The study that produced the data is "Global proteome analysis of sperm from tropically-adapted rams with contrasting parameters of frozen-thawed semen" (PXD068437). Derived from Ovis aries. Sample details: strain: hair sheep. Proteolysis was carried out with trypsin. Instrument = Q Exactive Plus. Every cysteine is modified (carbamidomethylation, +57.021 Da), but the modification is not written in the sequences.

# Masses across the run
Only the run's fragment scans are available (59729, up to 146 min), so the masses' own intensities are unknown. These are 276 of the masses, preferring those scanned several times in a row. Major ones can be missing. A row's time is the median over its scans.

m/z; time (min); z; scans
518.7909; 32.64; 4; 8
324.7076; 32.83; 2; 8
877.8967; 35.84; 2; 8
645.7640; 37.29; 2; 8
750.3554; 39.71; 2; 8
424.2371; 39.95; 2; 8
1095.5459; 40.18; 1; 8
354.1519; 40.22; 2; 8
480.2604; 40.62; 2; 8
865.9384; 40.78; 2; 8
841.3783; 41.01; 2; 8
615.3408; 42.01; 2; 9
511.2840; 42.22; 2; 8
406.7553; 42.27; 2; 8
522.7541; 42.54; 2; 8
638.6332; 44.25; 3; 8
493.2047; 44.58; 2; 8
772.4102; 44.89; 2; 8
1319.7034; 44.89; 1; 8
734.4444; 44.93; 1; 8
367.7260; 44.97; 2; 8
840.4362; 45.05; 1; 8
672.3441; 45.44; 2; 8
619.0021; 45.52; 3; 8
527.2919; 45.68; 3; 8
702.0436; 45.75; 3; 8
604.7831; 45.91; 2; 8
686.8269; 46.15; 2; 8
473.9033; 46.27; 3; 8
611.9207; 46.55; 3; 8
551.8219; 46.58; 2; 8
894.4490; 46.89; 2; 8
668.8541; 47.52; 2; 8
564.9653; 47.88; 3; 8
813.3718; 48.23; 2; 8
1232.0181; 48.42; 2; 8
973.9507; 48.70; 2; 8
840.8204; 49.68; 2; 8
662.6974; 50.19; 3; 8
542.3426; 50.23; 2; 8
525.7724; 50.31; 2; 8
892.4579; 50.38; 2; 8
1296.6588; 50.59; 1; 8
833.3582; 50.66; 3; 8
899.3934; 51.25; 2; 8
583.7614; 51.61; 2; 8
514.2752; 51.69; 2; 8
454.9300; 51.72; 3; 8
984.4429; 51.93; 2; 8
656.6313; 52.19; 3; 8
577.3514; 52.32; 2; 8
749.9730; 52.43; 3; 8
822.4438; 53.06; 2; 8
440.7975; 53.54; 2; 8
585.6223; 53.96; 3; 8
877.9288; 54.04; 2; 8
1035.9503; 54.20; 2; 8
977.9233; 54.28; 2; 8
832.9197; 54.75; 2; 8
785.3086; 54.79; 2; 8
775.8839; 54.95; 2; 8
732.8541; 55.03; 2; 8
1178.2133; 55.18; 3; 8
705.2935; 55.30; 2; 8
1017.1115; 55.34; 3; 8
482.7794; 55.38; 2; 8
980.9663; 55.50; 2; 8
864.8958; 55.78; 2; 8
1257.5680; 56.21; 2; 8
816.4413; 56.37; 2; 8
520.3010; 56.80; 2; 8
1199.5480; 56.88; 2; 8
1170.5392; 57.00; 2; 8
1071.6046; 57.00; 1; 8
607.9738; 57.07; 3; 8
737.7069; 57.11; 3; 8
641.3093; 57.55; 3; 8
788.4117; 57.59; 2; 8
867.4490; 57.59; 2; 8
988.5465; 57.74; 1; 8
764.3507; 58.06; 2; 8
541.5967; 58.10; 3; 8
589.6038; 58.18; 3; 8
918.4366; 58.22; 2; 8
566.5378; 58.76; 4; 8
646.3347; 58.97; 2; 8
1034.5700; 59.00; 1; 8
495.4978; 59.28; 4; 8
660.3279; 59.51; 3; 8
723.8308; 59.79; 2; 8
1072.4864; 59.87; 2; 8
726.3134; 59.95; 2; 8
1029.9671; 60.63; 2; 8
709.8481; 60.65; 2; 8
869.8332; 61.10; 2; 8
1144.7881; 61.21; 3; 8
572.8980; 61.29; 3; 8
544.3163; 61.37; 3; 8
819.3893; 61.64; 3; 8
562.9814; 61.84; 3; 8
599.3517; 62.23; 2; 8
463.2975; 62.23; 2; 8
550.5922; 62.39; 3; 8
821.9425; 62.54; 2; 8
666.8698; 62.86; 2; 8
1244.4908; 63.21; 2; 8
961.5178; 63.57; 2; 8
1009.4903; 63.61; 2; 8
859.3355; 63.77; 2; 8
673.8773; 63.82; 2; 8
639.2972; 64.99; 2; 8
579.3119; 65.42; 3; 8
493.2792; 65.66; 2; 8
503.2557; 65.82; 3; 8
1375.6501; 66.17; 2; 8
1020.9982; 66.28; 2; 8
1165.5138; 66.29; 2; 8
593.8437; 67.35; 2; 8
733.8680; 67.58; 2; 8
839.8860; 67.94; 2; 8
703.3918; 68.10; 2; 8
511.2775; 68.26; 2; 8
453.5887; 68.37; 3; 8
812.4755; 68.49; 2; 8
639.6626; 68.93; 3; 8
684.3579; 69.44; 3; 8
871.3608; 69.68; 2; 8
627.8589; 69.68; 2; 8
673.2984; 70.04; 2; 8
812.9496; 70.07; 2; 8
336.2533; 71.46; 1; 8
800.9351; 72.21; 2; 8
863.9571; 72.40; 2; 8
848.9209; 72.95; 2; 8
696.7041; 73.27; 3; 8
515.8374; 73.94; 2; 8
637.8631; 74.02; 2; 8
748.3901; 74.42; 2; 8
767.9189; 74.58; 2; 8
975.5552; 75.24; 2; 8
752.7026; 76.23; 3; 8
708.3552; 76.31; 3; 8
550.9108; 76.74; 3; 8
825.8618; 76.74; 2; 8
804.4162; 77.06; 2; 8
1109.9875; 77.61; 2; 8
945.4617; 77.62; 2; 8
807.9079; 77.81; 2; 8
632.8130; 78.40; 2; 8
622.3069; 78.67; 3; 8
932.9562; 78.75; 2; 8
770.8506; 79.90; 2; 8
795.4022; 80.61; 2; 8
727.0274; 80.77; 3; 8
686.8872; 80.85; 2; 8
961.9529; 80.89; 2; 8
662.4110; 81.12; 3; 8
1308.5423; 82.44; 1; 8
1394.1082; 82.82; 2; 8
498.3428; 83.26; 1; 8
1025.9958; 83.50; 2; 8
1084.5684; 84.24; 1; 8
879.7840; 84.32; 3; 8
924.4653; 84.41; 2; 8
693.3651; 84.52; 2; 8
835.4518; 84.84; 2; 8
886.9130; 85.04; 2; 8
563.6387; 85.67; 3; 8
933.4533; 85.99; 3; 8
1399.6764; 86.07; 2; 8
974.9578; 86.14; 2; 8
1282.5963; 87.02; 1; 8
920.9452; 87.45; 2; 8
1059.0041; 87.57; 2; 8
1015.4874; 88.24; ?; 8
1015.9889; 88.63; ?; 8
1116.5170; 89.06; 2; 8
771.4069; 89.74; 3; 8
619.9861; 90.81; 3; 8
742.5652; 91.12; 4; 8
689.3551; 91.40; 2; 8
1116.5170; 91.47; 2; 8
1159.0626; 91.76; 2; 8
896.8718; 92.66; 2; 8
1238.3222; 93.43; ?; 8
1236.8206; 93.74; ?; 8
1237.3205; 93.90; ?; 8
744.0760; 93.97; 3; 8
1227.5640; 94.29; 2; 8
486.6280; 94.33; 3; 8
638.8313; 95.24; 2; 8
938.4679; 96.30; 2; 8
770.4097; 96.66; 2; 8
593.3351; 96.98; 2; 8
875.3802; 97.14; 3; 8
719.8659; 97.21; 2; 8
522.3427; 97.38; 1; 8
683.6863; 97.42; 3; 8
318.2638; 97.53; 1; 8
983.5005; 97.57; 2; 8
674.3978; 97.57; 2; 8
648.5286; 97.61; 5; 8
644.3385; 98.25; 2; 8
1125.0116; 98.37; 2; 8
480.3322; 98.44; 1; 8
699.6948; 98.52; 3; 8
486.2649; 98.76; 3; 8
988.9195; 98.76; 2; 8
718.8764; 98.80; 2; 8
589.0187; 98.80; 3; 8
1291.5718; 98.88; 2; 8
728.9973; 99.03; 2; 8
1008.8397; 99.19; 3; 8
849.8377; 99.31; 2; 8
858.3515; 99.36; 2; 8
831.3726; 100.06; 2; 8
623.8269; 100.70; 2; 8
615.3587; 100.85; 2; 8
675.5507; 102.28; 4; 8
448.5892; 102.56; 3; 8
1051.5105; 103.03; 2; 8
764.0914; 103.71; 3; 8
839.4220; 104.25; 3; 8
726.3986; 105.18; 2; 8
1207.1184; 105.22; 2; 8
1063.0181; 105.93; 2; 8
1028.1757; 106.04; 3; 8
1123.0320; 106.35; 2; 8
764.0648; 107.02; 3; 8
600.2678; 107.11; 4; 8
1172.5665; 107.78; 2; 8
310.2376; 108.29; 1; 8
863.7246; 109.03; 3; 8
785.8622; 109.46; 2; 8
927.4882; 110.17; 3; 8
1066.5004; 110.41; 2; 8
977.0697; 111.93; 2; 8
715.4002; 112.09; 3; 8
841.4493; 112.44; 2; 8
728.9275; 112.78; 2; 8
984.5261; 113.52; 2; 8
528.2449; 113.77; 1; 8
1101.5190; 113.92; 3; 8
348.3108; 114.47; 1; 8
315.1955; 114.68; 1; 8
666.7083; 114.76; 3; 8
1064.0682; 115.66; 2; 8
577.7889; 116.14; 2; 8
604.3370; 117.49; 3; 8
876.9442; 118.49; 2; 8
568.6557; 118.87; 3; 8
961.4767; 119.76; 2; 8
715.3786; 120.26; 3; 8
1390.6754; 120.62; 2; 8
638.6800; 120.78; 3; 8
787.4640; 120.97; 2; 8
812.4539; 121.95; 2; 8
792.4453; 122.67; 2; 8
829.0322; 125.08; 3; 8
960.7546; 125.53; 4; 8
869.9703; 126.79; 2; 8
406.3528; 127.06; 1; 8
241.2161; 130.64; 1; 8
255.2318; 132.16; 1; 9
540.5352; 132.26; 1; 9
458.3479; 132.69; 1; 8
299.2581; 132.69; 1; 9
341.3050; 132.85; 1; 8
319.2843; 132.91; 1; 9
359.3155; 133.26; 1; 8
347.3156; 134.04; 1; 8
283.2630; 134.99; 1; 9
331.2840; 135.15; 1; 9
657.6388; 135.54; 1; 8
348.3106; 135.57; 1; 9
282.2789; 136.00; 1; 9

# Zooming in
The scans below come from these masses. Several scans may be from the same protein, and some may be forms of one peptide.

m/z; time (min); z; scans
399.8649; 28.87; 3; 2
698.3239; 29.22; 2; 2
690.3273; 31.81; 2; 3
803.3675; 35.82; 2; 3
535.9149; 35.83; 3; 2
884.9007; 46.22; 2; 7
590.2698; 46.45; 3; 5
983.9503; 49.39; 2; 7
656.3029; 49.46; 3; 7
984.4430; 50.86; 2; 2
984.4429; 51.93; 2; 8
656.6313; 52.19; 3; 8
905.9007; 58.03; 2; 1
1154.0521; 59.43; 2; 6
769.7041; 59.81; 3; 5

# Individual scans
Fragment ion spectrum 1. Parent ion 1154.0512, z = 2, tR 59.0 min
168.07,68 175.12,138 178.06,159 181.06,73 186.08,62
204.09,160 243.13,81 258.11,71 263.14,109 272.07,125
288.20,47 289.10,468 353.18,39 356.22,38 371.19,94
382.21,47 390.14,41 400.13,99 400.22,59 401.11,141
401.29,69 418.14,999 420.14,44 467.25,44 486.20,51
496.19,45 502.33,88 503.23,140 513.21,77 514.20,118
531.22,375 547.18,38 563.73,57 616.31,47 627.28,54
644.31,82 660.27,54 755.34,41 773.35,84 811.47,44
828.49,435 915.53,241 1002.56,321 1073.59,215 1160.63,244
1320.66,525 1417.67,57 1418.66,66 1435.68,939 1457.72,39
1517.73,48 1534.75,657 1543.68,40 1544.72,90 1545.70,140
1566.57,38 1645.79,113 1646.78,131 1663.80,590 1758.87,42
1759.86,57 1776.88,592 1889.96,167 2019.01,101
Fragment ions:
175.12	y1+ +R
288.20	y2+ +L
401.29	y3+ +L
502.33	y4+ +T
828.49	y7+ +PTQ
915.53	y8+ +S
1002.56	y9+ +S
1073.59	y10+ +A
1160.63	y11+ +S
1320.66	y12+ +C
1435.68	y13+ +D
1534.75	y14+ +V
1663.80	y15+ +E
1776.88	y16+ +L
1889.96	y17+ +I
2019.01	y18+ +E
289.10	b2+ +CQ
418.14	b3+ +E
531.22	b4+ +I
644.31	b5+ +L
773.35	b6+ +E
811.47	y7-NH3+
1417.67	y13-H2O+
1418.66	y13-NH3+
1517.73	y14-NH3+
1645.79	y15-H2O+
1646.78	y15-NH3+
1758.87	y16-H2O+
1759.86	y16-NH3+
272.07	b2-NH3+
400.13	b3-H2O+
401.11	b3-NH3+
513.21	b4-H2O+
514.20	b4-NH3+
627.28	b5-NH3+
755.34	b6-H2O+
390.14	a3+
503.23	a4+
616.31	a5+
243.13	EI internal
258.11	QE internal
353.18	QEI-H2O internal
356.22	EIL internal
371.19	QEI internal
Suggested sequence: CQEILEVDCSASSPTQTLLR
Confidence: secure

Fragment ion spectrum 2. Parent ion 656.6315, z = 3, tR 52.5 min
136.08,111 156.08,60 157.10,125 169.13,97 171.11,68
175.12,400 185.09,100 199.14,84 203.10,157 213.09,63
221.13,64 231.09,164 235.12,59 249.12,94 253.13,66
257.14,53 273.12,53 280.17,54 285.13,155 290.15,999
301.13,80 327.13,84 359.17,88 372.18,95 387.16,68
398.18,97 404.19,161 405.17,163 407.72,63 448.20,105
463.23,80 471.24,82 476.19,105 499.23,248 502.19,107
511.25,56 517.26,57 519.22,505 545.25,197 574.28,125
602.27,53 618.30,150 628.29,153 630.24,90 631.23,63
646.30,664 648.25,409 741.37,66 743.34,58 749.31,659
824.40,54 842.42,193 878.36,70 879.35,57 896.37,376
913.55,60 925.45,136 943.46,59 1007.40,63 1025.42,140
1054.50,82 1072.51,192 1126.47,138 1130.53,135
Fragment ions:
175.12	y1+ +R
290.15	y2+ +D
405.17	y3+ +N(+0.98)
519.22	y4+ +N
648.25	y5+ +E
749.31	y6+ +T
896.37	y7+ +F
1025.42	y8+ +E
1126.47	y9+ +T
499.23	b4+
646.30	b5+ +F
372.18	b6++ +P
842.42	b7+ +V
943.46	b8+ +T
1072.51	b9+ +E
273.12	y2-NH3+
387.16	y3-H2O+
502.19	y4-NH3+
630.24	y5-H2O+
631.23	y5-NH3+
878.36	y7-H2O+
879.35	y7-NH3+
1007.40	y8-H2O+
628.29	b5-H2O+
824.40	b7-H2O+
925.45	b8-H2O+
463.23	b8-H2O++
1054.50	b9-H2O+
171.11	a2+
471.24	a4+
618.30	a5+
221.13	FT-CO internal
249.12	FT internal
257.14	HF-CO internal
285.13	HF internal
301.13	YH internal
398.18	PYH internal
448.20	YHF internal
545.25	PYHF internal
741.37	PYHFPV internal
136.08	Imm-Y
Suggested sequence: TPYHFPVTEFTENN(+0.98)DR
Confidence: probable
Next best: TPYHFPVTEFTEN(+0.98)NDR (outside chance)
Positional isomers that this scan does not fully resolve.

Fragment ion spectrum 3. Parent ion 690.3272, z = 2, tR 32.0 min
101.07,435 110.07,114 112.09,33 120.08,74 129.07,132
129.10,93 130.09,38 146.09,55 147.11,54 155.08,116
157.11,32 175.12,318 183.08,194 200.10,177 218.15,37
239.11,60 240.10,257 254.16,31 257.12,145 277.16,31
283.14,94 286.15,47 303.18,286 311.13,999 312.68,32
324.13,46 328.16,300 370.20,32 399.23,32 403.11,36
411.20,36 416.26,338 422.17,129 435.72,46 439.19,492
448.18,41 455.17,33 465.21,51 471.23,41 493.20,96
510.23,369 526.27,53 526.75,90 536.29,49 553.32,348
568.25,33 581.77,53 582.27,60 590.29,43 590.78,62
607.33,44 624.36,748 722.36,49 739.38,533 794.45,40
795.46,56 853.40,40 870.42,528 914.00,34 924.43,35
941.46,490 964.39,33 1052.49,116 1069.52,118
Fragment ions:
175.12	y1+ +R
303.18	y2+ +Q
416.26	y3+ +L
553.32	y4+ +H
624.36	y5+ +A
739.38	y6+ +D
370.20	y6++
870.42	y7+ +M
435.72	y7++
941.46	y8+ +A
471.23	y8++
1069.52	y9+ +Q
183.08	b2+ +(-17.03)-QA
311.13	b3+ +Q
439.19	b4+ +Q
510.23	b5+ +A
964.39	b9+
157.11	y1-H2O+
286.15	y2-NH3+
399.23	y3-NH3+
536.29	y4-NH3+
607.33	y5-NH3+
722.36	y6-NH3+
853.40	y7-NH3+
924.43	y8-NH3+
1052.49	y9-NH3+
526.75	y9-NH3++
590.29	y10-H2O++
590.78	y10-NH3++
422.17	b4-NH3+
493.20	b5-NH3+
155.08	a2+
283.14	a3+
411.20	a4+
200.10	AQ internal
257.12	QQ internal
324.13	DAH internal
328.16	AQQ internal
455.17	MDAH internal
101.07	Imm-Q
110.07	Imm-H
112.09	Imm-R-NH3
Suggested sequence: (-17.03)-QAQQAMDAHLQR
Confidence: secure

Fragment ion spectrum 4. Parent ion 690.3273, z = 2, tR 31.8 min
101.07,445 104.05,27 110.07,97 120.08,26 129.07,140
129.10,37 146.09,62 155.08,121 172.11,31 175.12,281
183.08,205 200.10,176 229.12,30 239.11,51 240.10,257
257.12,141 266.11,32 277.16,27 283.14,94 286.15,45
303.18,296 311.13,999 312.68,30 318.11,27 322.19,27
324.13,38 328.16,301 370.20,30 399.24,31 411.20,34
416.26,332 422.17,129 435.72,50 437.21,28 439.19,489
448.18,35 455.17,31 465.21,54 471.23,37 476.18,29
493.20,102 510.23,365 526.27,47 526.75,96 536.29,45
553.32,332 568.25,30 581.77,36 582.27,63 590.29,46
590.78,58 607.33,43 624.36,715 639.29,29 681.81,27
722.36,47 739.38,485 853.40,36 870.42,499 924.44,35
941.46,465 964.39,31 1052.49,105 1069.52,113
Same precursor as scan 3 and at about the same time. The peaks in common include scan 3's y5+, y6+, y6++, y7+, y7++, y8+, y8++ and y9+.
Fragment ions:
175.12	y1+ +R
303.18	y2+ +Q
416.26	y3+ +L
553.32	y4+ +H
624.36	y5+ +A
739.38	y6+ +D
370.20	y6++
870.42	y7+ +M
435.72	y7++
941.46	y8+ +A
471.23	y8++
1069.52	y9+ +Q
183.08	b2+ +(-17.03)-QA
311.13	b3+ +Q
439.19	b4+ +Q
510.23	b5+ +A
964.39	b9+
286.15	y2-NH3+
399.24	y3-NH3+
536.29	y4-NH3+
607.33	y5-NH3+
722.36	y6-NH3+
853.40	y7-NH3+
924.44	y8-NH3+
1052.49	y9-NH3+
526.75	y9-NH3++
590.29	y10-H2O++
590.78	y10-NH3++
422.17	b4-NH3+
493.20	b5-NH3+
155.08	a2+
283.14	a3+
411.20	a4+
681.81	precursor-NH3++
172.11	AQ-CO internal
200.10	AQ internal
257.12	QQ internal
318.11	AMD internal
322.19	AHL internal
324.13	DAH internal
328.16	AQQ internal
437.21	DAHL internal
455.17	MDAH internal
101.07	Imm-Q
104.05	Imm-M
110.07	Imm-H
Suggested sequence: (-17.03)-QAQQAMDAHLQR
Confidence: secure

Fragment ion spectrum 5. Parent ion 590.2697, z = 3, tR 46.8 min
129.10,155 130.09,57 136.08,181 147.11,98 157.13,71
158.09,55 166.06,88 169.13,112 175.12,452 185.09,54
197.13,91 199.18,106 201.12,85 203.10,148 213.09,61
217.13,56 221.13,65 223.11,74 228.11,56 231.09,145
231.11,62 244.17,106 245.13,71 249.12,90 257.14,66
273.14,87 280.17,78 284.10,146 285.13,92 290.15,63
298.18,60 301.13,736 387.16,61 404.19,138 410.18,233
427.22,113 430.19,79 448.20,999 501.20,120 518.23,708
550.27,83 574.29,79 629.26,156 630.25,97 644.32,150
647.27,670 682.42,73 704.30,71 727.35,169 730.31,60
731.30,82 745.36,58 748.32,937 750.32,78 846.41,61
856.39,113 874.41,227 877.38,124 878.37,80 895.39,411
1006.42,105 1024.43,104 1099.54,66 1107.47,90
Fragment ions:
175.12	y1+ +R
290.15	y2+ +D
404.19	y3+ +N
518.23	y4+ +N
647.27	y5+ +E
748.32	y6+ +T
895.39	y7+ +F
1024.43	y8+ +E
301.13	b2+ +YH
448.20	b3+ +F
644.32	b5+ +PV
745.36	b6+ +T
874.41	b7+ +E
158.09	y1-NH3+
387.16	y3-NH3+
501.20	y4-NH3+
629.26	y5-H2O+
630.25	y5-NH3+
730.31	y6-H2O+
731.30	y6-NH3+
877.38	y7-H2O+
878.37	y7-NH3+
1006.42	y8-H2O+
1107.47	y9-H2O+
430.19	b3-H2O+
727.35	b6-H2O+
856.39	b7-H2O+
273.14	a2+
846.41	a7+
169.13	PV-CO internal
197.13	PV internal
201.12	VT internal
217.13	FP-CO internal
221.13	FT-CO internal
231.11	FT-H2O internal
245.13	FP internal
249.12	FT internal
257.14	HF-CO internal
280.17	PVT-H2O internal
285.13	HF internal
298.18	PVT internal
574.29	PVTEF internal
136.08	Imm-Y
Suggested sequence: YHFPVTEFTENNDR
Confidence: secure

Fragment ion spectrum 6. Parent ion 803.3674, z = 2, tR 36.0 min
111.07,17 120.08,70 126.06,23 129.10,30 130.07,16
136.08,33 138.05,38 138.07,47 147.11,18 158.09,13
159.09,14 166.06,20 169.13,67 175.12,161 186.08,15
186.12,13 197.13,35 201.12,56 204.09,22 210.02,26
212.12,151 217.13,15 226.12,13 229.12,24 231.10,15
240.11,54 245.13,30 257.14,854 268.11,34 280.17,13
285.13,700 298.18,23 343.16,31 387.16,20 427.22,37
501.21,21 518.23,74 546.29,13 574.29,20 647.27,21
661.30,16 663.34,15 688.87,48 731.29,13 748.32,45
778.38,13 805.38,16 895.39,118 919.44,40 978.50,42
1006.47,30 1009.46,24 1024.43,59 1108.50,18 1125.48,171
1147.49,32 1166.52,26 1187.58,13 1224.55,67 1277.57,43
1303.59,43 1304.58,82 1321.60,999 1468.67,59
Against scan 5, the neutral mass is about 163.07 Da lighter. Shared peaks include scan 5's y1+, y4+, y5+, y6+, y7+ and y8+. Moved by the same mass: scan 5's b3+ to 285.13 (b2+ here).
Fragment ions:
175.12	y1+ +R
518.23	y4+ +NND
647.27	y5+ +E
748.32	y6+ +T
895.39	y7+ +F
1024.43	y8+ +E
1125.48	y9+ +T
1224.55	y10+ +V
1321.60	y11+ +P
661.30	y11++
1468.67	y12+ +F
285.13	b2+ +HF
158.09	y1-NH3+
387.16	y3-NH3+
501.21	y4-NH3+
731.29	y6-NH3+
1303.59	y11-H2O+
1304.58	y11-NH3+
257.14	a2+
169.13	PV-CO internal
197.13	PV internal
201.12	VT internal
217.13	FP-CO internal
231.10	TE internal
245.13	FP internal
280.17	PVT-H2O internal
298.18	PVT internal
427.22	PVTE internal
574.29	PVTEF internal
120.08	Imm-F
Suggested sequence: HFPVTEFTENNDR
Confidence: secure

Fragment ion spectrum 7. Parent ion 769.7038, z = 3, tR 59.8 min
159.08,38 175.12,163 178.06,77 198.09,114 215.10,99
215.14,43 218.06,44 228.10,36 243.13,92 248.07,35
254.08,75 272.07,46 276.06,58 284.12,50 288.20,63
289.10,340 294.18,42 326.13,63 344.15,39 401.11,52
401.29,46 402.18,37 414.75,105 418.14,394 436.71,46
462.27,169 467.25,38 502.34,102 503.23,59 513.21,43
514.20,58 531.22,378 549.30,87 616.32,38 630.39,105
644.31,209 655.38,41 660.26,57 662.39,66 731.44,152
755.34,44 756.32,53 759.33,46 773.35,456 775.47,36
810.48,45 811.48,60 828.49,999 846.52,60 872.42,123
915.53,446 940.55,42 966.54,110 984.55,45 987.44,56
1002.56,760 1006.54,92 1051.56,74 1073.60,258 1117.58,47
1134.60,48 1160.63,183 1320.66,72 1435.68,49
The same neutral mass as scan 1, in a different charge state. Shared peaks include that scan's y4+, y7+, y8+, y9+, y10+, y11+, y12+ and y13+.
Fragment ions:
175.12	y1+ +R
288.20	y2+ +L
401.29	y3+ +L
502.34	y4+ +T
630.39	y5+ +Q
731.44	y6+ +T
828.49	y7+ +P
414.75	y7++
915.53	y8+ +S
1002.56	y9+ +S
1073.60	y10+ +A
1160.63	y11+ +S
1320.66	y12+ +C
1435.68	y13+ +D
289.10	b2+ +CQ
418.14	b3+ +E
531.22	b4+ +I
644.31	b5+ +L
773.35	b6+ +E
872.42	b7+ +V
987.44	b8+ +D
810.48	y7-H2O+
984.55	y9-H2O+
272.07	b2-NH3+
401.11	b3-NH3+
513.21	b4-H2O+
514.20	b4-NH3+
755.34	b6-H2O+
756.32	b6-NH3+
503.23	a4+
159.08	SA internal
215.10	VD internal
215.14	TL internal
243.13	EI internal
248.07	CS internal
276.06	DC internal
326.13	EVD-H2O internal
344.15	EVD internal
Suggested sequence: CQEILEVDCSASSPTQTLLR
Confidence: secure

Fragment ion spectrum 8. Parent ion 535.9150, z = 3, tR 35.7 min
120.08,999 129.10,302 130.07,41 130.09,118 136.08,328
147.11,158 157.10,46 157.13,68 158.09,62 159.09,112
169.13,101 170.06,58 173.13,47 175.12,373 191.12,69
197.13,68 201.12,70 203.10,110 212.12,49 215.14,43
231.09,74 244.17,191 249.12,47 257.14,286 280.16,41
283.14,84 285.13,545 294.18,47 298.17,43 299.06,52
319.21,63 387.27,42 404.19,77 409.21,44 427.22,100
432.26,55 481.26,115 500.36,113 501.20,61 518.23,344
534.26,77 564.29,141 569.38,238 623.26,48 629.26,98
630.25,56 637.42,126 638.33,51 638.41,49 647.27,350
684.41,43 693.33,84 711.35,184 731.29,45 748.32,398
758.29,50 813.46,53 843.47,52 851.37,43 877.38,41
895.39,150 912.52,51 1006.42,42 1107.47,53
The same neutral mass as scan 6, in a different charge state and at about the same time. The peaks in common include scan 6's b2+, y1+, y4+, y5+, y6+ and y7+.
Fragment ions:
175.12	y1+ +R
404.19	y3+ +ND
518.23	y4+ +N
647.27	y5+ +E
748.32	y6+ +T
895.39	y7+ +F
285.13	b2+ +HF
481.26	b4+ +PV
711.35	b6+ +TE
158.09	y1-NH3+
501.20	y4-NH3+
629.26	y5-H2O+
630.25	y5-NH3+
731.29	y6-NH3+
877.38	y7-H2O+
1006.42	y8-H2O+
1107.47	y9-H2O+
564.29	b5-H2O+
693.33	b6-H2O+
257.14	a2+
169.13	PV-CO internal
173.13	VT-CO internal
197.13	PV internal
201.12	VT internal
249.12	FT internal
280.16	PVT-H2O internal
298.17	PVT internal
427.22	PVTE internal
120.08	Imm-F
Suggested sequence: HFPVTEFTENNDR
Confidence: secure

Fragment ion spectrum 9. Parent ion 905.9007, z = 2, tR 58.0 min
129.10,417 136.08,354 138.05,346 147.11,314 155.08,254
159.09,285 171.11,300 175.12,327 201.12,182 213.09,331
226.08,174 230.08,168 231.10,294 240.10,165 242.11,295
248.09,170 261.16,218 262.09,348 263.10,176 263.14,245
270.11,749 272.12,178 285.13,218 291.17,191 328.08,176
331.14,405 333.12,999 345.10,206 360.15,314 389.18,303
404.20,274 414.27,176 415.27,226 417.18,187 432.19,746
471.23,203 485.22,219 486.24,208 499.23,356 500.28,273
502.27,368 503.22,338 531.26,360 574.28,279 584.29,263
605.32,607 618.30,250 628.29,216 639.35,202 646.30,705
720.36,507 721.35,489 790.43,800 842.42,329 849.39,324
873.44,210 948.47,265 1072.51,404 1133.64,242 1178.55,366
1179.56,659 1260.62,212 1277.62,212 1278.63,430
Against scan 2, this peptide measures about 157.09 Da lighter. Shared peaks include scan 2's b4+, b5+, b7+ and b9+. Shifted by that mass: scan 2's y3+ to 248.09 (y2+ here).
Fragment ions:
248.09	y2+ +ND
499.23	b4+
646.30	b5+ +F
842.42	b7+ +PV
1072.51	b9+ +TE
230.08	y2-H2O+
345.10	y3-NH3+
628.29	b5-H2O+
171.11	a2+
471.23	a4+
618.30	a5+
136.08	Imm-Y
Suggested sequence: TPYHFPVTEFTENND
Confidence: probable

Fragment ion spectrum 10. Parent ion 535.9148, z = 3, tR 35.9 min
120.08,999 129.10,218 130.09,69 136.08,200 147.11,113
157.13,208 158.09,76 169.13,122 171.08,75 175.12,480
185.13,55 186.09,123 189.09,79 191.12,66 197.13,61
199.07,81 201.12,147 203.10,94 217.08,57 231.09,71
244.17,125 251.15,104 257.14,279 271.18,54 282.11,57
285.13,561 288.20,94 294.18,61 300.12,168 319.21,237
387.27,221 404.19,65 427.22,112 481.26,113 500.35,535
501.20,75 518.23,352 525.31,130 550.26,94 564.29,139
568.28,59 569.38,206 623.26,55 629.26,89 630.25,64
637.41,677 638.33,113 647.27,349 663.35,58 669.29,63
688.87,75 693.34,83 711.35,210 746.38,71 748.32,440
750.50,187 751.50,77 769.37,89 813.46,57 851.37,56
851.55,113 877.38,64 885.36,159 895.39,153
Same precursor as scan 8 and at about the same time. Recurring here: scan 8's b4+, b6+, y1+, y3+, y4+, y5+, y6+ and y7+.
Fragment ions:
175.12	y1+ +R
404.19	y3+ +ND
518.23	y4+ +N
647.27	y5+ +E
748.32	y6+ +T
895.39	y7+ +F
285.13	b2+ +HF
481.26	b4+ +PV
711.35	b6+ +TE
158.09	y1-NH3+
501.20	y4-NH3+
629.26	y5-H2O+
630.25	y5-NH3+
877.38	y7-H2O+
564.29	b5-H2O+
693.34	b6-H2O+
257.14	a2+
169.13	PV-CO internal
197.13	PV internal
201.12	VT internal
427.22	PVTE internal
120.08	Imm-F
Suggested sequence: HFPVTEFTENNDR
Confidence: secure

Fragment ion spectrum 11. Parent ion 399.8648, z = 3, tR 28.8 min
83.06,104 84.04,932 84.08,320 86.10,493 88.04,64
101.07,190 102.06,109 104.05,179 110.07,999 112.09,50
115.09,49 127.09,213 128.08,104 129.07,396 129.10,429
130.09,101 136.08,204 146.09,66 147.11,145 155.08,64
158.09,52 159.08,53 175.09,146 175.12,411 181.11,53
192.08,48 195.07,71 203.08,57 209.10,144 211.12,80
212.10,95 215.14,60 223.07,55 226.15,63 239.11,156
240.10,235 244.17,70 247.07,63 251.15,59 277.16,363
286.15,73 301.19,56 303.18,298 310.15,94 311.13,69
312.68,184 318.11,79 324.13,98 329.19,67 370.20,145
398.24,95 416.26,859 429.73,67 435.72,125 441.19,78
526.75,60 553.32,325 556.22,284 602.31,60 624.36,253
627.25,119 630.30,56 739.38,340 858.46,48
Compared with scan 3, this peptide measures about 182.07 Da lighter. The peaks in common include scan 3's y1+, y2+, y3+, y4+, y5+, y6+, y6++ and y7++.
Fragment ions:
175.12	y1+ +R
303.18	y2+ +Q
416.26	y3+ +L
553.32	y4+ +H
277.16	y4++
624.36	y5+ +A
312.68	y5++
739.38	y6+ +D
370.20	y6++
435.72	y7++ +M
158.09	y1-NH3+
286.15	y2-NH3+
526.75	y9-NH3++
239.11	b2-H2O+
240.10	b2-NH3+
310.15	b3-H2O+
311.13	b3-NH3+
441.19	b4-H2O+
556.22	b5-H2O+
627.25	b6-H2O+
101.07	a1+
175.09	AM-CO internal
181.11	AH-CO internal
203.08	AM internal
209.10	AH internal
247.07	MD internal
251.15	HL internal
318.11	AMD internal
324.13	DAH internal
84.04	Imm-Q-NH3
86.10	Imm-L/I
88.04	Imm-D
104.05	Imm-M
110.07	Imm-H
112.09	Imm-R-NH3
Suggested sequence: QQAMDAHLQR
Confidence: secure

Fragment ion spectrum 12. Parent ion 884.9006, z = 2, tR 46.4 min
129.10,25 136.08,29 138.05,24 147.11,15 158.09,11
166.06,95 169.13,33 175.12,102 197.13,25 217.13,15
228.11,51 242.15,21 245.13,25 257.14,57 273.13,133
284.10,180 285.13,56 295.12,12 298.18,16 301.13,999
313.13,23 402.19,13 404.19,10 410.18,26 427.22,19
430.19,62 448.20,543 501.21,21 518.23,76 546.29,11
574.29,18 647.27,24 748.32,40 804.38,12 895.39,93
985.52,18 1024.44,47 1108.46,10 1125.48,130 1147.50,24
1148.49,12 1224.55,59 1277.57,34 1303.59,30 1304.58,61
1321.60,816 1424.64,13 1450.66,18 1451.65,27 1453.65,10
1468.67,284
Same neutral mass as scan 5, at another charge and at about the same time. The peaks in common include scan 5's b3+, y1+, y3+, y4+, y5+, y6+, y7+ and y8+.
Fragment ions:
175.12	y1+ +R
404.19	y3+ +ND
518.23	y4+ +N
647.27	y5+ +E
748.32	y6+ +T
895.39	y7+ +F
1024.44	y8+ +E
1125.48	y9+ +T
1224.55	y10+ +V
1321.60	y11+ +P
1468.67	y12+ +F
301.13	b2+ +YH
448.20	b3+ +F
158.09	y1-NH3+
501.21	y4-NH3+
1303.59	y11-H2O+
1304.58	y11-NH3+
1450.66	y12-H2O+
1451.65	y12-NH3+
430.19	b3-H2O+
273.13	a2+
169.13	PV-CO internal
197.13	PV internal
217.13	FP-CO internal
245.13	FP internal
257.14	HF-CO internal
285.13	HF internal
298.18	PVT internal
427.22	PVTE internal
574.29	PVTEF internal
136.08	Imm-Y
Suggested sequence: YHFPVTEFTENNDR
Confidence: secure

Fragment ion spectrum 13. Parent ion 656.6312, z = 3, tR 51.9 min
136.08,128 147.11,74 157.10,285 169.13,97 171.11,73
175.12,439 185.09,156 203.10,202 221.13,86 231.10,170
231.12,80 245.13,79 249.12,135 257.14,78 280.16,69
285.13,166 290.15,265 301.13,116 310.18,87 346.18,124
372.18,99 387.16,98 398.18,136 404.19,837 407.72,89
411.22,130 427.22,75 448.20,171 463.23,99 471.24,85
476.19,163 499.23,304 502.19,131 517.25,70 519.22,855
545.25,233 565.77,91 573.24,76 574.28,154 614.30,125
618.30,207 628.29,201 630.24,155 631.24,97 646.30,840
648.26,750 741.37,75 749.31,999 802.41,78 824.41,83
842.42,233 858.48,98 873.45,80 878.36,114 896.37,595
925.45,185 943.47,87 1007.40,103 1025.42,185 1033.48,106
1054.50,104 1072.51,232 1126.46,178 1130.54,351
The same precursor as scan 2. A modification may sit on another residue here, which would move the fragments between the two sites. The peaks in common include that scan's y1+, y2+, y4+, y5+, y6+, y7+, y8+ and y9+.
Fragment ions:
175.12	y1+ +R
290.15	y2+ +D
404.19	y3+ +N
519.22	y4+ +N(+0.98)
648.26	y5+ +E
749.31	y6+ +T
896.37	y7+ +F
1025.42	y8+ +E
1126.46	y9+ +T
499.23	b4+
646.30	b5+ +F
372.18	b6++ +P
842.42	b7+ +V
943.47	b8+ +T
1072.51	b9+ +E
387.16	y3-NH3+
502.19	y4-NH3+
630.24	y5-H2O+
878.36	y7-H2O+
1007.40	y8-H2O+
628.29	b5-H2O+
824.41	b7-H2O+
925.45	b8-H2O+
463.23	b8-H2O++
1054.50	b9-H2O+
171.11	a2+
471.24	a4+
618.30	a5+
203.10	TE-CO internal
221.13	FT-CO internal
231.10	TE internal
245.13	FP internal
249.12	FT internal
257.14	HF-CO internal
285.13	HF internal
301.13	YH internal
398.18	PYH internal
427.22	PVTE internal
448.20	YHF internal
545.25	PYHF internal
741.37	PYHFPV internal
136.08	Imm-Y
Suggested sequence: TPYHFPVTEFTEN(+0.98)NDR
Confidence: probable
Next best: TPYHFPVTEFTENN(+0.98)DR (outside chance)
Positional isomers that this scan does not fully resolve.

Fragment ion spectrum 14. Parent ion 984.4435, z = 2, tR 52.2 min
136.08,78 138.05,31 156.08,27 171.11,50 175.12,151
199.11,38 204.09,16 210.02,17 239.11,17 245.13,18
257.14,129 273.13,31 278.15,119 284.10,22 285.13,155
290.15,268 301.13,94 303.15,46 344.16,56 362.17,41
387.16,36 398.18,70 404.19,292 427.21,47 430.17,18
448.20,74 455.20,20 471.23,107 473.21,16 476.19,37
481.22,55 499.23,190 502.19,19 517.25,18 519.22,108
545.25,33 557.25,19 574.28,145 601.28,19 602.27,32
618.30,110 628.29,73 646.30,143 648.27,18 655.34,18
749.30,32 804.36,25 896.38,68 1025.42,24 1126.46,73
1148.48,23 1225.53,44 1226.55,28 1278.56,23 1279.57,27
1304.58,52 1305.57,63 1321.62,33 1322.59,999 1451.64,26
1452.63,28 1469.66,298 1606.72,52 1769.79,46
Same neutral mass as scan 2, in a different charge state and at about the same time. A modification may sit on another residue here, which would move the fragments between the two sites. The peaks in common include scan 2's b5+, y1+, y2+, y4+, y6+, y7+, y8+ and y9+.
Fragment ions:
175.12	y1+ +R
290.15	y2+ +D
404.19	y3+ +N
519.22	y4+ +N(+0.98)
749.30	y6+ +TE
896.38	y7+ +F
1025.42	y8+ +E
1126.46	y9+ +T
1225.53	y10+ +V
1322.59	y11+ +P
1469.66	y12+ +F
1606.72	y13+ +H
1769.79	y14+ +Y
199.11	b2+ +TP
362.17	b3+ +Y
499.23	b4+ +H
646.30	b5+ +F
387.16	y3-NH3+
502.19	y4-NH3+
1304.58	y11-H2O+
1305.57	y11-NH3+
1451.64	y12-H2O+
1452.63	y12-NH3+
344.16	b3-H2O+
481.22	b4-H2O+
628.29	b5-H2O+
601.28	b10-H2O++
171.11	a2+
471.23	a4+
618.30	a5+
245.13	FP internal
257.14	HF-CO internal
273.13	YH-CO internal
285.13	HF internal
301.13	YH internal
398.18	PYH internal
448.20	YHF internal
545.25	PYHF internal
136.08	Imm-Y
Suggested sequence: TPYHFPVTEFTEN(+0.98)NDR
Confidence: probable
Next best: TPYHFPVTEFTENN(+0.98)DR (outside chance)
Positional isomers that this scan does not fully resolve.

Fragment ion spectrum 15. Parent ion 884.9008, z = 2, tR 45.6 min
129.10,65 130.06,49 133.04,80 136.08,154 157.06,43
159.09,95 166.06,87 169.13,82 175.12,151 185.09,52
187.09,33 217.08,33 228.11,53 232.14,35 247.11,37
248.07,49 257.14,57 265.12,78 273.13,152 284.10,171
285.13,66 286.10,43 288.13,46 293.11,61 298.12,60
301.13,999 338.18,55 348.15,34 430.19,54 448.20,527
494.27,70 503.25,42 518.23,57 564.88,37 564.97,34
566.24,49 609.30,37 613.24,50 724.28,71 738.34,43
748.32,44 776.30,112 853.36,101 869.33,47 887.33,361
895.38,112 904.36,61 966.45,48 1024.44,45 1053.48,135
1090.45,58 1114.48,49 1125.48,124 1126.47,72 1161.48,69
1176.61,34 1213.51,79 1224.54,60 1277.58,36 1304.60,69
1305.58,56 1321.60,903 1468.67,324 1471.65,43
Same neutral mass as scan 5, at another charge. Recurring here: scan 5's b2+, b3+, y1+, y4+, y6+, y7+ and y8+.
Fragment ions:
175.12	y1+ +R
518.23	y4+ +NND
748.32	y6+ +TE
895.38	y7+ +F
1024.44	y8+ +E
1125.48	y9+ +T
1224.54	y10+ +V
1321.60	y11+ +P
1468.67	y12+ +F
301.13	b2+ +YH
448.20	b3+ +F
430.19	b3-H2O+
273.13	a2+
257.14	HF-CO internal
285.13	HF internal
136.08	Imm-Y
Suggested sequence: YHFPVTEFTENNDR
Confidence: secure

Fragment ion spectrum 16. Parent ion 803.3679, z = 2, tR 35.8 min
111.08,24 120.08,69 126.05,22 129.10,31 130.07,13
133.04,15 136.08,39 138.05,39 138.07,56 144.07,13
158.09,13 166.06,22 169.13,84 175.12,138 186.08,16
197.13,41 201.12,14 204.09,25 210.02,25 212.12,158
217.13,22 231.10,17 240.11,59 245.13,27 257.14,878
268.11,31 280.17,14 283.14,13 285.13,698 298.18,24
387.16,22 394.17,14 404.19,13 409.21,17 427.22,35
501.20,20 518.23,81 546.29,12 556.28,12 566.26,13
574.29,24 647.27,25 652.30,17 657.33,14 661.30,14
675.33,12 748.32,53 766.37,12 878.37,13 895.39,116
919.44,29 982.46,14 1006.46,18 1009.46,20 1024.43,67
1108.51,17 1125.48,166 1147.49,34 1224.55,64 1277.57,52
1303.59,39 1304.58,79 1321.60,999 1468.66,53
The same precursor as scan 6 and at about the same time. The peaks in common include that scan's y6+, y7+, y8+, y9+, y10+, y11+, y11++ and y12+.
Fragment ions:
175.12	y1+ +R
404.19	y3+ +ND
518.23	y4+ +N
647.27	y5+ +E
748.32	y6+ +T
895.39	y7+ +F
1024.43	y8+ +E
1125.48	y9+ +T
1224.55	y10+ +V
1321.60	y11+ +P
661.30	y11++
1468.66	y12+ +F
285.13	b2+ +HF
158.09	y1-NH3+
387.16	y3-NH3+
501.20	y4-NH3+
1303.59	y11-H2O+
1304.58	y11-NH3+
652.30	y11-H2O++
257.14	a2+
169.13	PV-CO internal
197.13	PV internal
201.12	VT internal
217.13	FP-CO internal
231.10	TE internal
245.13	FP internal
280.17	PVT-H2O internal
298.18	PVT internal
427.22	PVTE internal
574.29	PVTEF internal
675.33	PVTEFT internal
120.08	Imm-F
Suggested sequence: HFPVTEFTENNDR
Confidence: secure

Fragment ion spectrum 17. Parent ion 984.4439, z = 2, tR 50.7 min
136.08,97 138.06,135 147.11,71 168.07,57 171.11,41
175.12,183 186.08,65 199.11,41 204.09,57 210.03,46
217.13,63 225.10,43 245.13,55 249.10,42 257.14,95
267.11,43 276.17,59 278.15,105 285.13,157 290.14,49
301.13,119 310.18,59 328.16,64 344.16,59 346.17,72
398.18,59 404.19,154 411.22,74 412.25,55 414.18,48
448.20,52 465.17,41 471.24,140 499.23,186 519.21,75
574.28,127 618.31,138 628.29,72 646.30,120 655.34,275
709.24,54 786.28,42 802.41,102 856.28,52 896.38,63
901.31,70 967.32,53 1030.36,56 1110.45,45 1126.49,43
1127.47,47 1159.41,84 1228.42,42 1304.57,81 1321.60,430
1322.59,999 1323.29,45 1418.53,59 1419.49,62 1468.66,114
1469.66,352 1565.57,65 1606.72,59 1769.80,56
The same neutral mass as scan 2, at another charge, but 2 min earlier. A modification may sit on another residue here, which would move the fragments between the two sites. Shared peaks include scan 2's b4+, b5+, y1+, y2+, y4+ and y7+.
Fragment ions:
175.12	y1+ +R
290.14	y2+ +D
404.19	y3+ +N
519.21	y4+ +N(+0.98)
896.38	y7+ +FTE
1322.59	y11+
1469.66	y12+ +F
1606.72	y13+ +H
1769.80	y14+ +Y
199.11	b2+ +TP
499.23	b4+ +YH
646.30	b5+ +F
1304.57	y11-H2O+
344.16	b3-H2O+
628.29	b5-H2O+
171.11	a2+
471.24	a4+
618.31	a5+
217.13	FP-CO internal
245.13	FP internal
257.14	HF-CO internal
285.13	HF internal
301.13	YH internal
398.18	PYH internal
448.20	YHF internal
136.08	Imm-Y
Suggested sequence: TPYHFPVTEFTEN(+0.98)NDR
Confidence: secure

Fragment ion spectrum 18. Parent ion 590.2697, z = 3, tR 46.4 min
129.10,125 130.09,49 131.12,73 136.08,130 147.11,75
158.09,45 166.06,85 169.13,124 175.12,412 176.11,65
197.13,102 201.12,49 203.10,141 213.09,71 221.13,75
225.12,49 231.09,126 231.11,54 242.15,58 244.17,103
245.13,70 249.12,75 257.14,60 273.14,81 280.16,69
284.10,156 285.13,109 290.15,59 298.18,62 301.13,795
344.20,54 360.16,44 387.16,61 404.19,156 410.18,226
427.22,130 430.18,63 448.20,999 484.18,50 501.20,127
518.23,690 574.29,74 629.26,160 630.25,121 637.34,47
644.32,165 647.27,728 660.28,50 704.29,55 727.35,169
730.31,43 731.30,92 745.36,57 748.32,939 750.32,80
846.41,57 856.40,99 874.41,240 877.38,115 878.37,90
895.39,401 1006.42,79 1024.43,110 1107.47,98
Same precursor as scan 5 and at about the same time. The peaks in common include scan 5's y1+, y2+, y3+, y4+, y5+, y6+, y7+ and y8+.
Fragment ions:
175.12	y1+ +R
290.15	y2+ +D
404.19	y3+ +N
518.23	y4+ +N
647.27	y5+ +E
748.32	y6+ +T
895.39	y7+ +F
1024.43	y8+ +E
301.13	b2+ +YH
448.20	b3+ +F
644.32	b5+ +PV
745.36	b6+ +T
874.41	b7+ +E
158.09	y1-NH3+
387.16	y3-NH3+
501.20	y4-NH3+
629.26	y5-H2O+
630.25	y5-NH3+
730.31	y6-H2O+
731.30	y6-NH3+
877.38	y7-H2O+
878.37	y7-NH3+
1006.42	y8-H2O+
1107.47	y9-H2O+
430.18	b3-H2O+
727.35	b6-H2O+
856.40	b7-H2O+
846.41	a7+
169.13	PV-CO internal
197.13	PV internal
201.12	VT internal
221.13	FT-CO internal
231.11	FT-H2O internal
245.13	FP internal
249.12	FT internal
257.14	HF-CO internal
280.16	PVT-H2O internal
285.13	HF internal
298.18	PVT internal
344.20	FPV internal
574.29	PVTEF internal
136.08	Imm-Y
Suggested sequence: YHFPVTEFTENNDR
Confidence: secure

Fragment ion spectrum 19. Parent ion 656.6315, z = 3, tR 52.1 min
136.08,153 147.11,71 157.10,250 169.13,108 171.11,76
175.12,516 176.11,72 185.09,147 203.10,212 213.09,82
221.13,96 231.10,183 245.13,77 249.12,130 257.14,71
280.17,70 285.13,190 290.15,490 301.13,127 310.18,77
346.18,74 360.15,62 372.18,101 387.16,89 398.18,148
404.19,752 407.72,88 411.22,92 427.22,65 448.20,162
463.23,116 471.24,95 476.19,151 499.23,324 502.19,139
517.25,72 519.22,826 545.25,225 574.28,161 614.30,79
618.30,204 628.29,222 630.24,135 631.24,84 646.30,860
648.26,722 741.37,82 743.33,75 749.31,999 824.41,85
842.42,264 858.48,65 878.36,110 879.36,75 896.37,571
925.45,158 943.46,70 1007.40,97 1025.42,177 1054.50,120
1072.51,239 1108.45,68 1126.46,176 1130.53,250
Same precursor as scan 2 and at about the same time. A modification may sit on another residue here, which would move the fragments between the two sites. Shared peaks include scan 2's y1+, y2+, y4+, y5+, y6+, y7+, y8+ and y9+.
Fragment ions:
175.12	y1+ +R
290.15	y2+ +D
404.19	y3+ +N
519.22	y4+ +N(+0.98)
648.26	y5+ +E
749.31	y6+ +T
896.37	y7+ +F
1025.42	y8+ +E
1126.46	y9+ +T
499.23	b4+
646.30	b5+ +F
372.18	b6++ +P
842.42	b7+ +V
943.46	b8+ +T
1072.51	b9+ +E
387.16	y3-NH3+
502.19	y4-NH3+
630.24	y5-H2O+
631.24	y5-NH3+
878.36	y7-H2O+
1007.40	y8-H2O+
1108.45	y9-H2O+
628.29	b5-H2O+
824.41	b7-H2O+
925.45	b8-H2O+
463.23	b8-H2O++
1054.50	b9-H2O+
171.11	a2+
471.24	a4+
618.30	a5+
203.10	TE-CO internal
213.09	TE-H2O internal
221.13	FT-CO internal
231.10	TE internal
245.13	FP internal
249.12	FT internal
257.14	HF-CO internal
285.13	HF internal
301.13	YH internal
398.18	PYH internal
427.22	PVTE internal
448.20	YHF internal
545.25	PYHF internal
741.37	PYHFPV internal
136.08	Imm-Y
Suggested sequence: TPYHFPVTEFTEN(+0.98)NDR
Confidence: favoured
Next best: TPYHFPVTEFTENN(+0.98)DR (outside chance)
Positional isomers that this scan does not fully resolve.

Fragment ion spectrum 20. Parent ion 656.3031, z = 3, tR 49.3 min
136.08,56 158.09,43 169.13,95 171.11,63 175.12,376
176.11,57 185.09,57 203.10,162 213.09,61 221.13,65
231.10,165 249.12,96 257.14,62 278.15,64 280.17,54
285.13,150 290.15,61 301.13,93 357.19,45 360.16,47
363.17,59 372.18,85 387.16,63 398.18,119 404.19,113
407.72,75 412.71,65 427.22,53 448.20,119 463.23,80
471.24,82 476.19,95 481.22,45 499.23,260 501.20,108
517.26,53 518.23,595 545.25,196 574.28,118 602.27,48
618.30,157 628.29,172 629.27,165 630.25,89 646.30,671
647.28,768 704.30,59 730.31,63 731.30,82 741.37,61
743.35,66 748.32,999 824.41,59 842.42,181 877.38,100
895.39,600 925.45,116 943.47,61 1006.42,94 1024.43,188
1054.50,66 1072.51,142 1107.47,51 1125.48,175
Against scan 13, this peptide measures about 0.98 Da lighter. The peaks in common include scan 13's b5+, b6++, b7+, b8+, b9+, y1+, y2+ and y3+. Moved by the same mass: that scan's y4+ to 518.23, y5+ to 647.28, y6+ to 748.32, y7+ to 895.39, y8+ to 1024.43.
Fragment ions:
175.12	y1+ +R
290.15	y2+ +D
404.19	y3+ +N
518.23	y4+ +N
647.28	y5+ +E
748.32	y6+ +T
895.39	y7+ +F
448.20	y7++
1024.43	y8+ +E
1125.48	y9+ +T
499.23	b4+
646.30	b5+ +F
743.35	b6+ +P
372.18	b6++
842.42	b7+ +V
943.47	b8+ +T
1072.51	b9+ +E
158.09	y1-NH3+
387.16	y3-NH3+
501.20	y4-NH3+
629.27	y5-H2O+
630.25	y5-NH3+
730.31	y6-H2O+
731.30	y6-NH3+
877.38	y7-H2O+
1006.42	y8-H2O+
1107.47	y9-H2O+
481.22	b4-H2O+
628.29	b5-H2O+
363.17	b6-H2O++
824.41	b7-H2O+
412.71	b7-H2O++
925.45	b8-H2O+
463.23	b8-H2O++
1054.50	b9-H2O+
171.11	a2+
471.24	a4+
618.30	a5+
203.10	TE-CO internal
213.09	TE-H2O internal
221.13	FT-CO internal
231.10	TE internal
249.12	FT internal
257.14	HF-CO internal
285.13	HF internal
301.13	YH internal
398.18	PYH internal
427.22	PVTE internal
545.25	PYHF internal
741.37	PYHFPV internal
136.08	Imm-Y
Suggested sequence: TPYHFPVTEFTENNDR
Confidence: secure

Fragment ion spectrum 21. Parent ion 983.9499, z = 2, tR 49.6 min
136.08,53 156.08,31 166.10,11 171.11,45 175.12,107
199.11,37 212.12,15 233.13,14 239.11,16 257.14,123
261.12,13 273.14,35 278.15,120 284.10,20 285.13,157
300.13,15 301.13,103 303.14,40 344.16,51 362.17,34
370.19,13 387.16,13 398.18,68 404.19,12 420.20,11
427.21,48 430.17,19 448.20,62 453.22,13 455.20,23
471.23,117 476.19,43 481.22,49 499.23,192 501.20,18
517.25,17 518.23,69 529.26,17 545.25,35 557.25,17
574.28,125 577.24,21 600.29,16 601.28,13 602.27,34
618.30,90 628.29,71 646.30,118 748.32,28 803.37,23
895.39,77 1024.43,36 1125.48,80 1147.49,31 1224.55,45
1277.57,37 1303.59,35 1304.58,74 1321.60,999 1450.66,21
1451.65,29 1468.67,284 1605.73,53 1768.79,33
The same neutral mass as scan 20, in a different charge state and at about the same time. Shared peaks include that scan's b5+, y1+, y3+, y4+, y6+, y7+, y8+ and y9+.
Fragment ions:
175.12	y1+ +R
404.19	y3+ +ND
518.23	y4+ +N
748.32	y6+ +TE
895.39	y7+ +F
1024.43	y8+ +E
1125.48	y9+ +T
1224.55	y10+ +V
1321.60	y11+ +P
1468.67	y12+ +F
1605.73	y13+ +H
803.37	y13++
1768.79	y14+ +Y
199.11	b2+ +TP
362.17	b3+ +Y
499.23	b4+ +H
646.30	b5+ +F
387.16	y3-NH3+
501.20	y4-NH3+
1303.59	y11-H2O+
1304.58	y11-NH3+
1450.66	y12-H2O+
1451.65	y12-NH3+
344.16	b3-H2O+
481.22	b4-H2O+
628.29	b5-H2O+
601.28	b10-H2O++
171.11	a2+
471.23	a4+
618.30	a5+
233.13	PY-CO internal
257.14	HF-CO internal
261.12	PY internal
273.14	YH-CO internal
285.13	HF internal
301.13	YH internal
398.18	PYH internal
448.20	YHF internal
545.25	PYHF internal
136.08	Imm-Y
Suggested sequence: TPYHFPVTEFTENNDR
Confidence: secure

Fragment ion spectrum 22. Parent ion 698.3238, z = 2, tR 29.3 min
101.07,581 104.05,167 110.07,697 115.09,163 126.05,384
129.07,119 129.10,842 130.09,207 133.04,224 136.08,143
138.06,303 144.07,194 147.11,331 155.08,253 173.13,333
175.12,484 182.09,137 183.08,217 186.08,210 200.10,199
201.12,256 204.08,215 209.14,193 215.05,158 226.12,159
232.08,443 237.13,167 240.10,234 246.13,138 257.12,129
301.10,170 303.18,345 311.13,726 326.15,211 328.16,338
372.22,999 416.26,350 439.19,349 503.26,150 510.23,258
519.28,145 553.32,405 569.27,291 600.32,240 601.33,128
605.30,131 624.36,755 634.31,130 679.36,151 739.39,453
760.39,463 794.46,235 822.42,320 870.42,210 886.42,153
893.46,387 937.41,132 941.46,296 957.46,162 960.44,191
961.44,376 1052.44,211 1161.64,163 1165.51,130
Relative to scan 4, this peptide measures about 15.99 Da heavier. The peaks in common include scan 4's b4+, b5+, y1+, y2+, y3+, y4+, y5+ and y6+. Moved by the same mass: that scan's y7+ to 886.42, y8+ to 957.46.
Fragment ions:
175.12	y1+ +R
303.18	y2+ +Q
416.26	y3+ +L
553.32	y4+ +H
624.36	y5+ +A
739.39	y6+ +D
886.42	y7+ +M(+15.99)
957.46	y8+ +A
183.08	b2+ +(-17.03)-QA
311.13	b3+ +Q
439.19	b4+ +Q
510.23	b5+ +A
822.42	y7-CH4SO+
893.46	y8-CH4SO+
155.08	a2+
328.16	AQQ internal
101.07	Imm-Q
104.05	Imm-M
110.07	Imm-H
Suggested sequence: (-17.03)-QAQQAM(+15.99)DAHLQR
Confidence: secure

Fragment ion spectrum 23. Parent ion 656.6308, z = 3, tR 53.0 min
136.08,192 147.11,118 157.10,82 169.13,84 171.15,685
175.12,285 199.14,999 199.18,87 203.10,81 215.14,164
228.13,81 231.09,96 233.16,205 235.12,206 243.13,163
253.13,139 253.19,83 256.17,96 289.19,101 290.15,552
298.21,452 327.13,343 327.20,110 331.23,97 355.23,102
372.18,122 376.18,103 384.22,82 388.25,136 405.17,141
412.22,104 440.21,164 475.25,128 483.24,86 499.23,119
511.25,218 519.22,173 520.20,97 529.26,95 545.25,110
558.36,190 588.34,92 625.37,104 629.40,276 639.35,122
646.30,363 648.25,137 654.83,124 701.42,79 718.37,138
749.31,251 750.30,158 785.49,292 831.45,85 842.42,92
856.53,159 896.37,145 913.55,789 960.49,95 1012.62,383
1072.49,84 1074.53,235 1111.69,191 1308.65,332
The same precursor as scan 13. A modification may sit on another residue here, which would move the fragments between the two sites. The peaks in common include scan 13's b6++, b7+, y1+, y2+, y4+, y5+, y6+ and y7+.
Fragment ions:
175.12	y1+ +R
290.15	y2+ +D
405.17	y3+ +N(+0.98)
519.22	y4+ +N
648.25	y5+ +E
749.31	y6+ +T
896.37	y7+ +F
499.23	b4+
646.30	b5+ +F
372.18	b6++ +P
842.42	b7+ +V
545.25	PYHF internal
136.08	Imm-Y
Suggested sequence: TPYHFPVTEFTENN(+0.98)DR
Confidence: secure

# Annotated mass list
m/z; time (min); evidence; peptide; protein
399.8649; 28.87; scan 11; QQAMDAHLQR; Uncharacterized protein (A0AC11ESM5)
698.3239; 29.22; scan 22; (-17.03)-QAQQAM(+15.99)DAHLQR; Uncharacterized protein (A0AC11ESM5)
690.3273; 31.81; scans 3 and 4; (-17.03)-QAQQAMDAHLQR; Uncharacterized protein (A0AC11ESM5)
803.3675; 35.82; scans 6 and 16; HFPVTEFTENNDR; Uncharacterized protein (A0AC11ESM5)
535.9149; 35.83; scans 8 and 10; HFPVTEFTENNDR; Uncharacterized protein (A0AC11ESM5)
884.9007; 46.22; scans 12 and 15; YHFPVTEFTENNDR; Uncharacterized protein (A0AC11ESM5)
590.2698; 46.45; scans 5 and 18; YHFPVTEFTENNDR; Uncharacterized protein (A0AC11ESM5)
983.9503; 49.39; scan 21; TPYHFPVTEFTENNDR; Uncharacterized protein (A0AC11ESM5)
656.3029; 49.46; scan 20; TPYHFPVTEFTENNDR; Uncharacterized protein (A0AC11ESM5)
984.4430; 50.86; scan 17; TPYHFPVTEFTEN(+0.98)NDR; Uncharacterized protein (A0AC11ESM5)
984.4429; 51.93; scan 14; TPYHFPVTEFTEN(+0.98)NDR (site uncertain); Uncharacterized protein (A0AC11ESM5)
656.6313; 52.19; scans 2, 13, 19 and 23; TPYHFPVTEFTENN(+0.98)DR; Uncharacterized protein (A0AC11ESM5)
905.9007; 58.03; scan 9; TPYHFPVTEFTENND; Uncharacterized protein (A0AC11ESM5)
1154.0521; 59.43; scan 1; CQEILEVDCSASSPTQTLLR; Uncharacterized protein (A0AC11ESM5)
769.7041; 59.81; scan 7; CQEILEVDCSASSPTQTLLR; Uncharacterized protein (A0AC11ESM5)

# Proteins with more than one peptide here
- Scans 1, 2, 3, 4, 5, 6, 7, 8, 9, 10, 11, 12, 13, 14, 15, 16, 17, 18, 19, 20, 21, 22 and 23: 7 peptides of Uncharacterized protein (LOC101113728, A0AC11ESM5). These scans cover residues 378-405 and 428-447 of its 570 residues.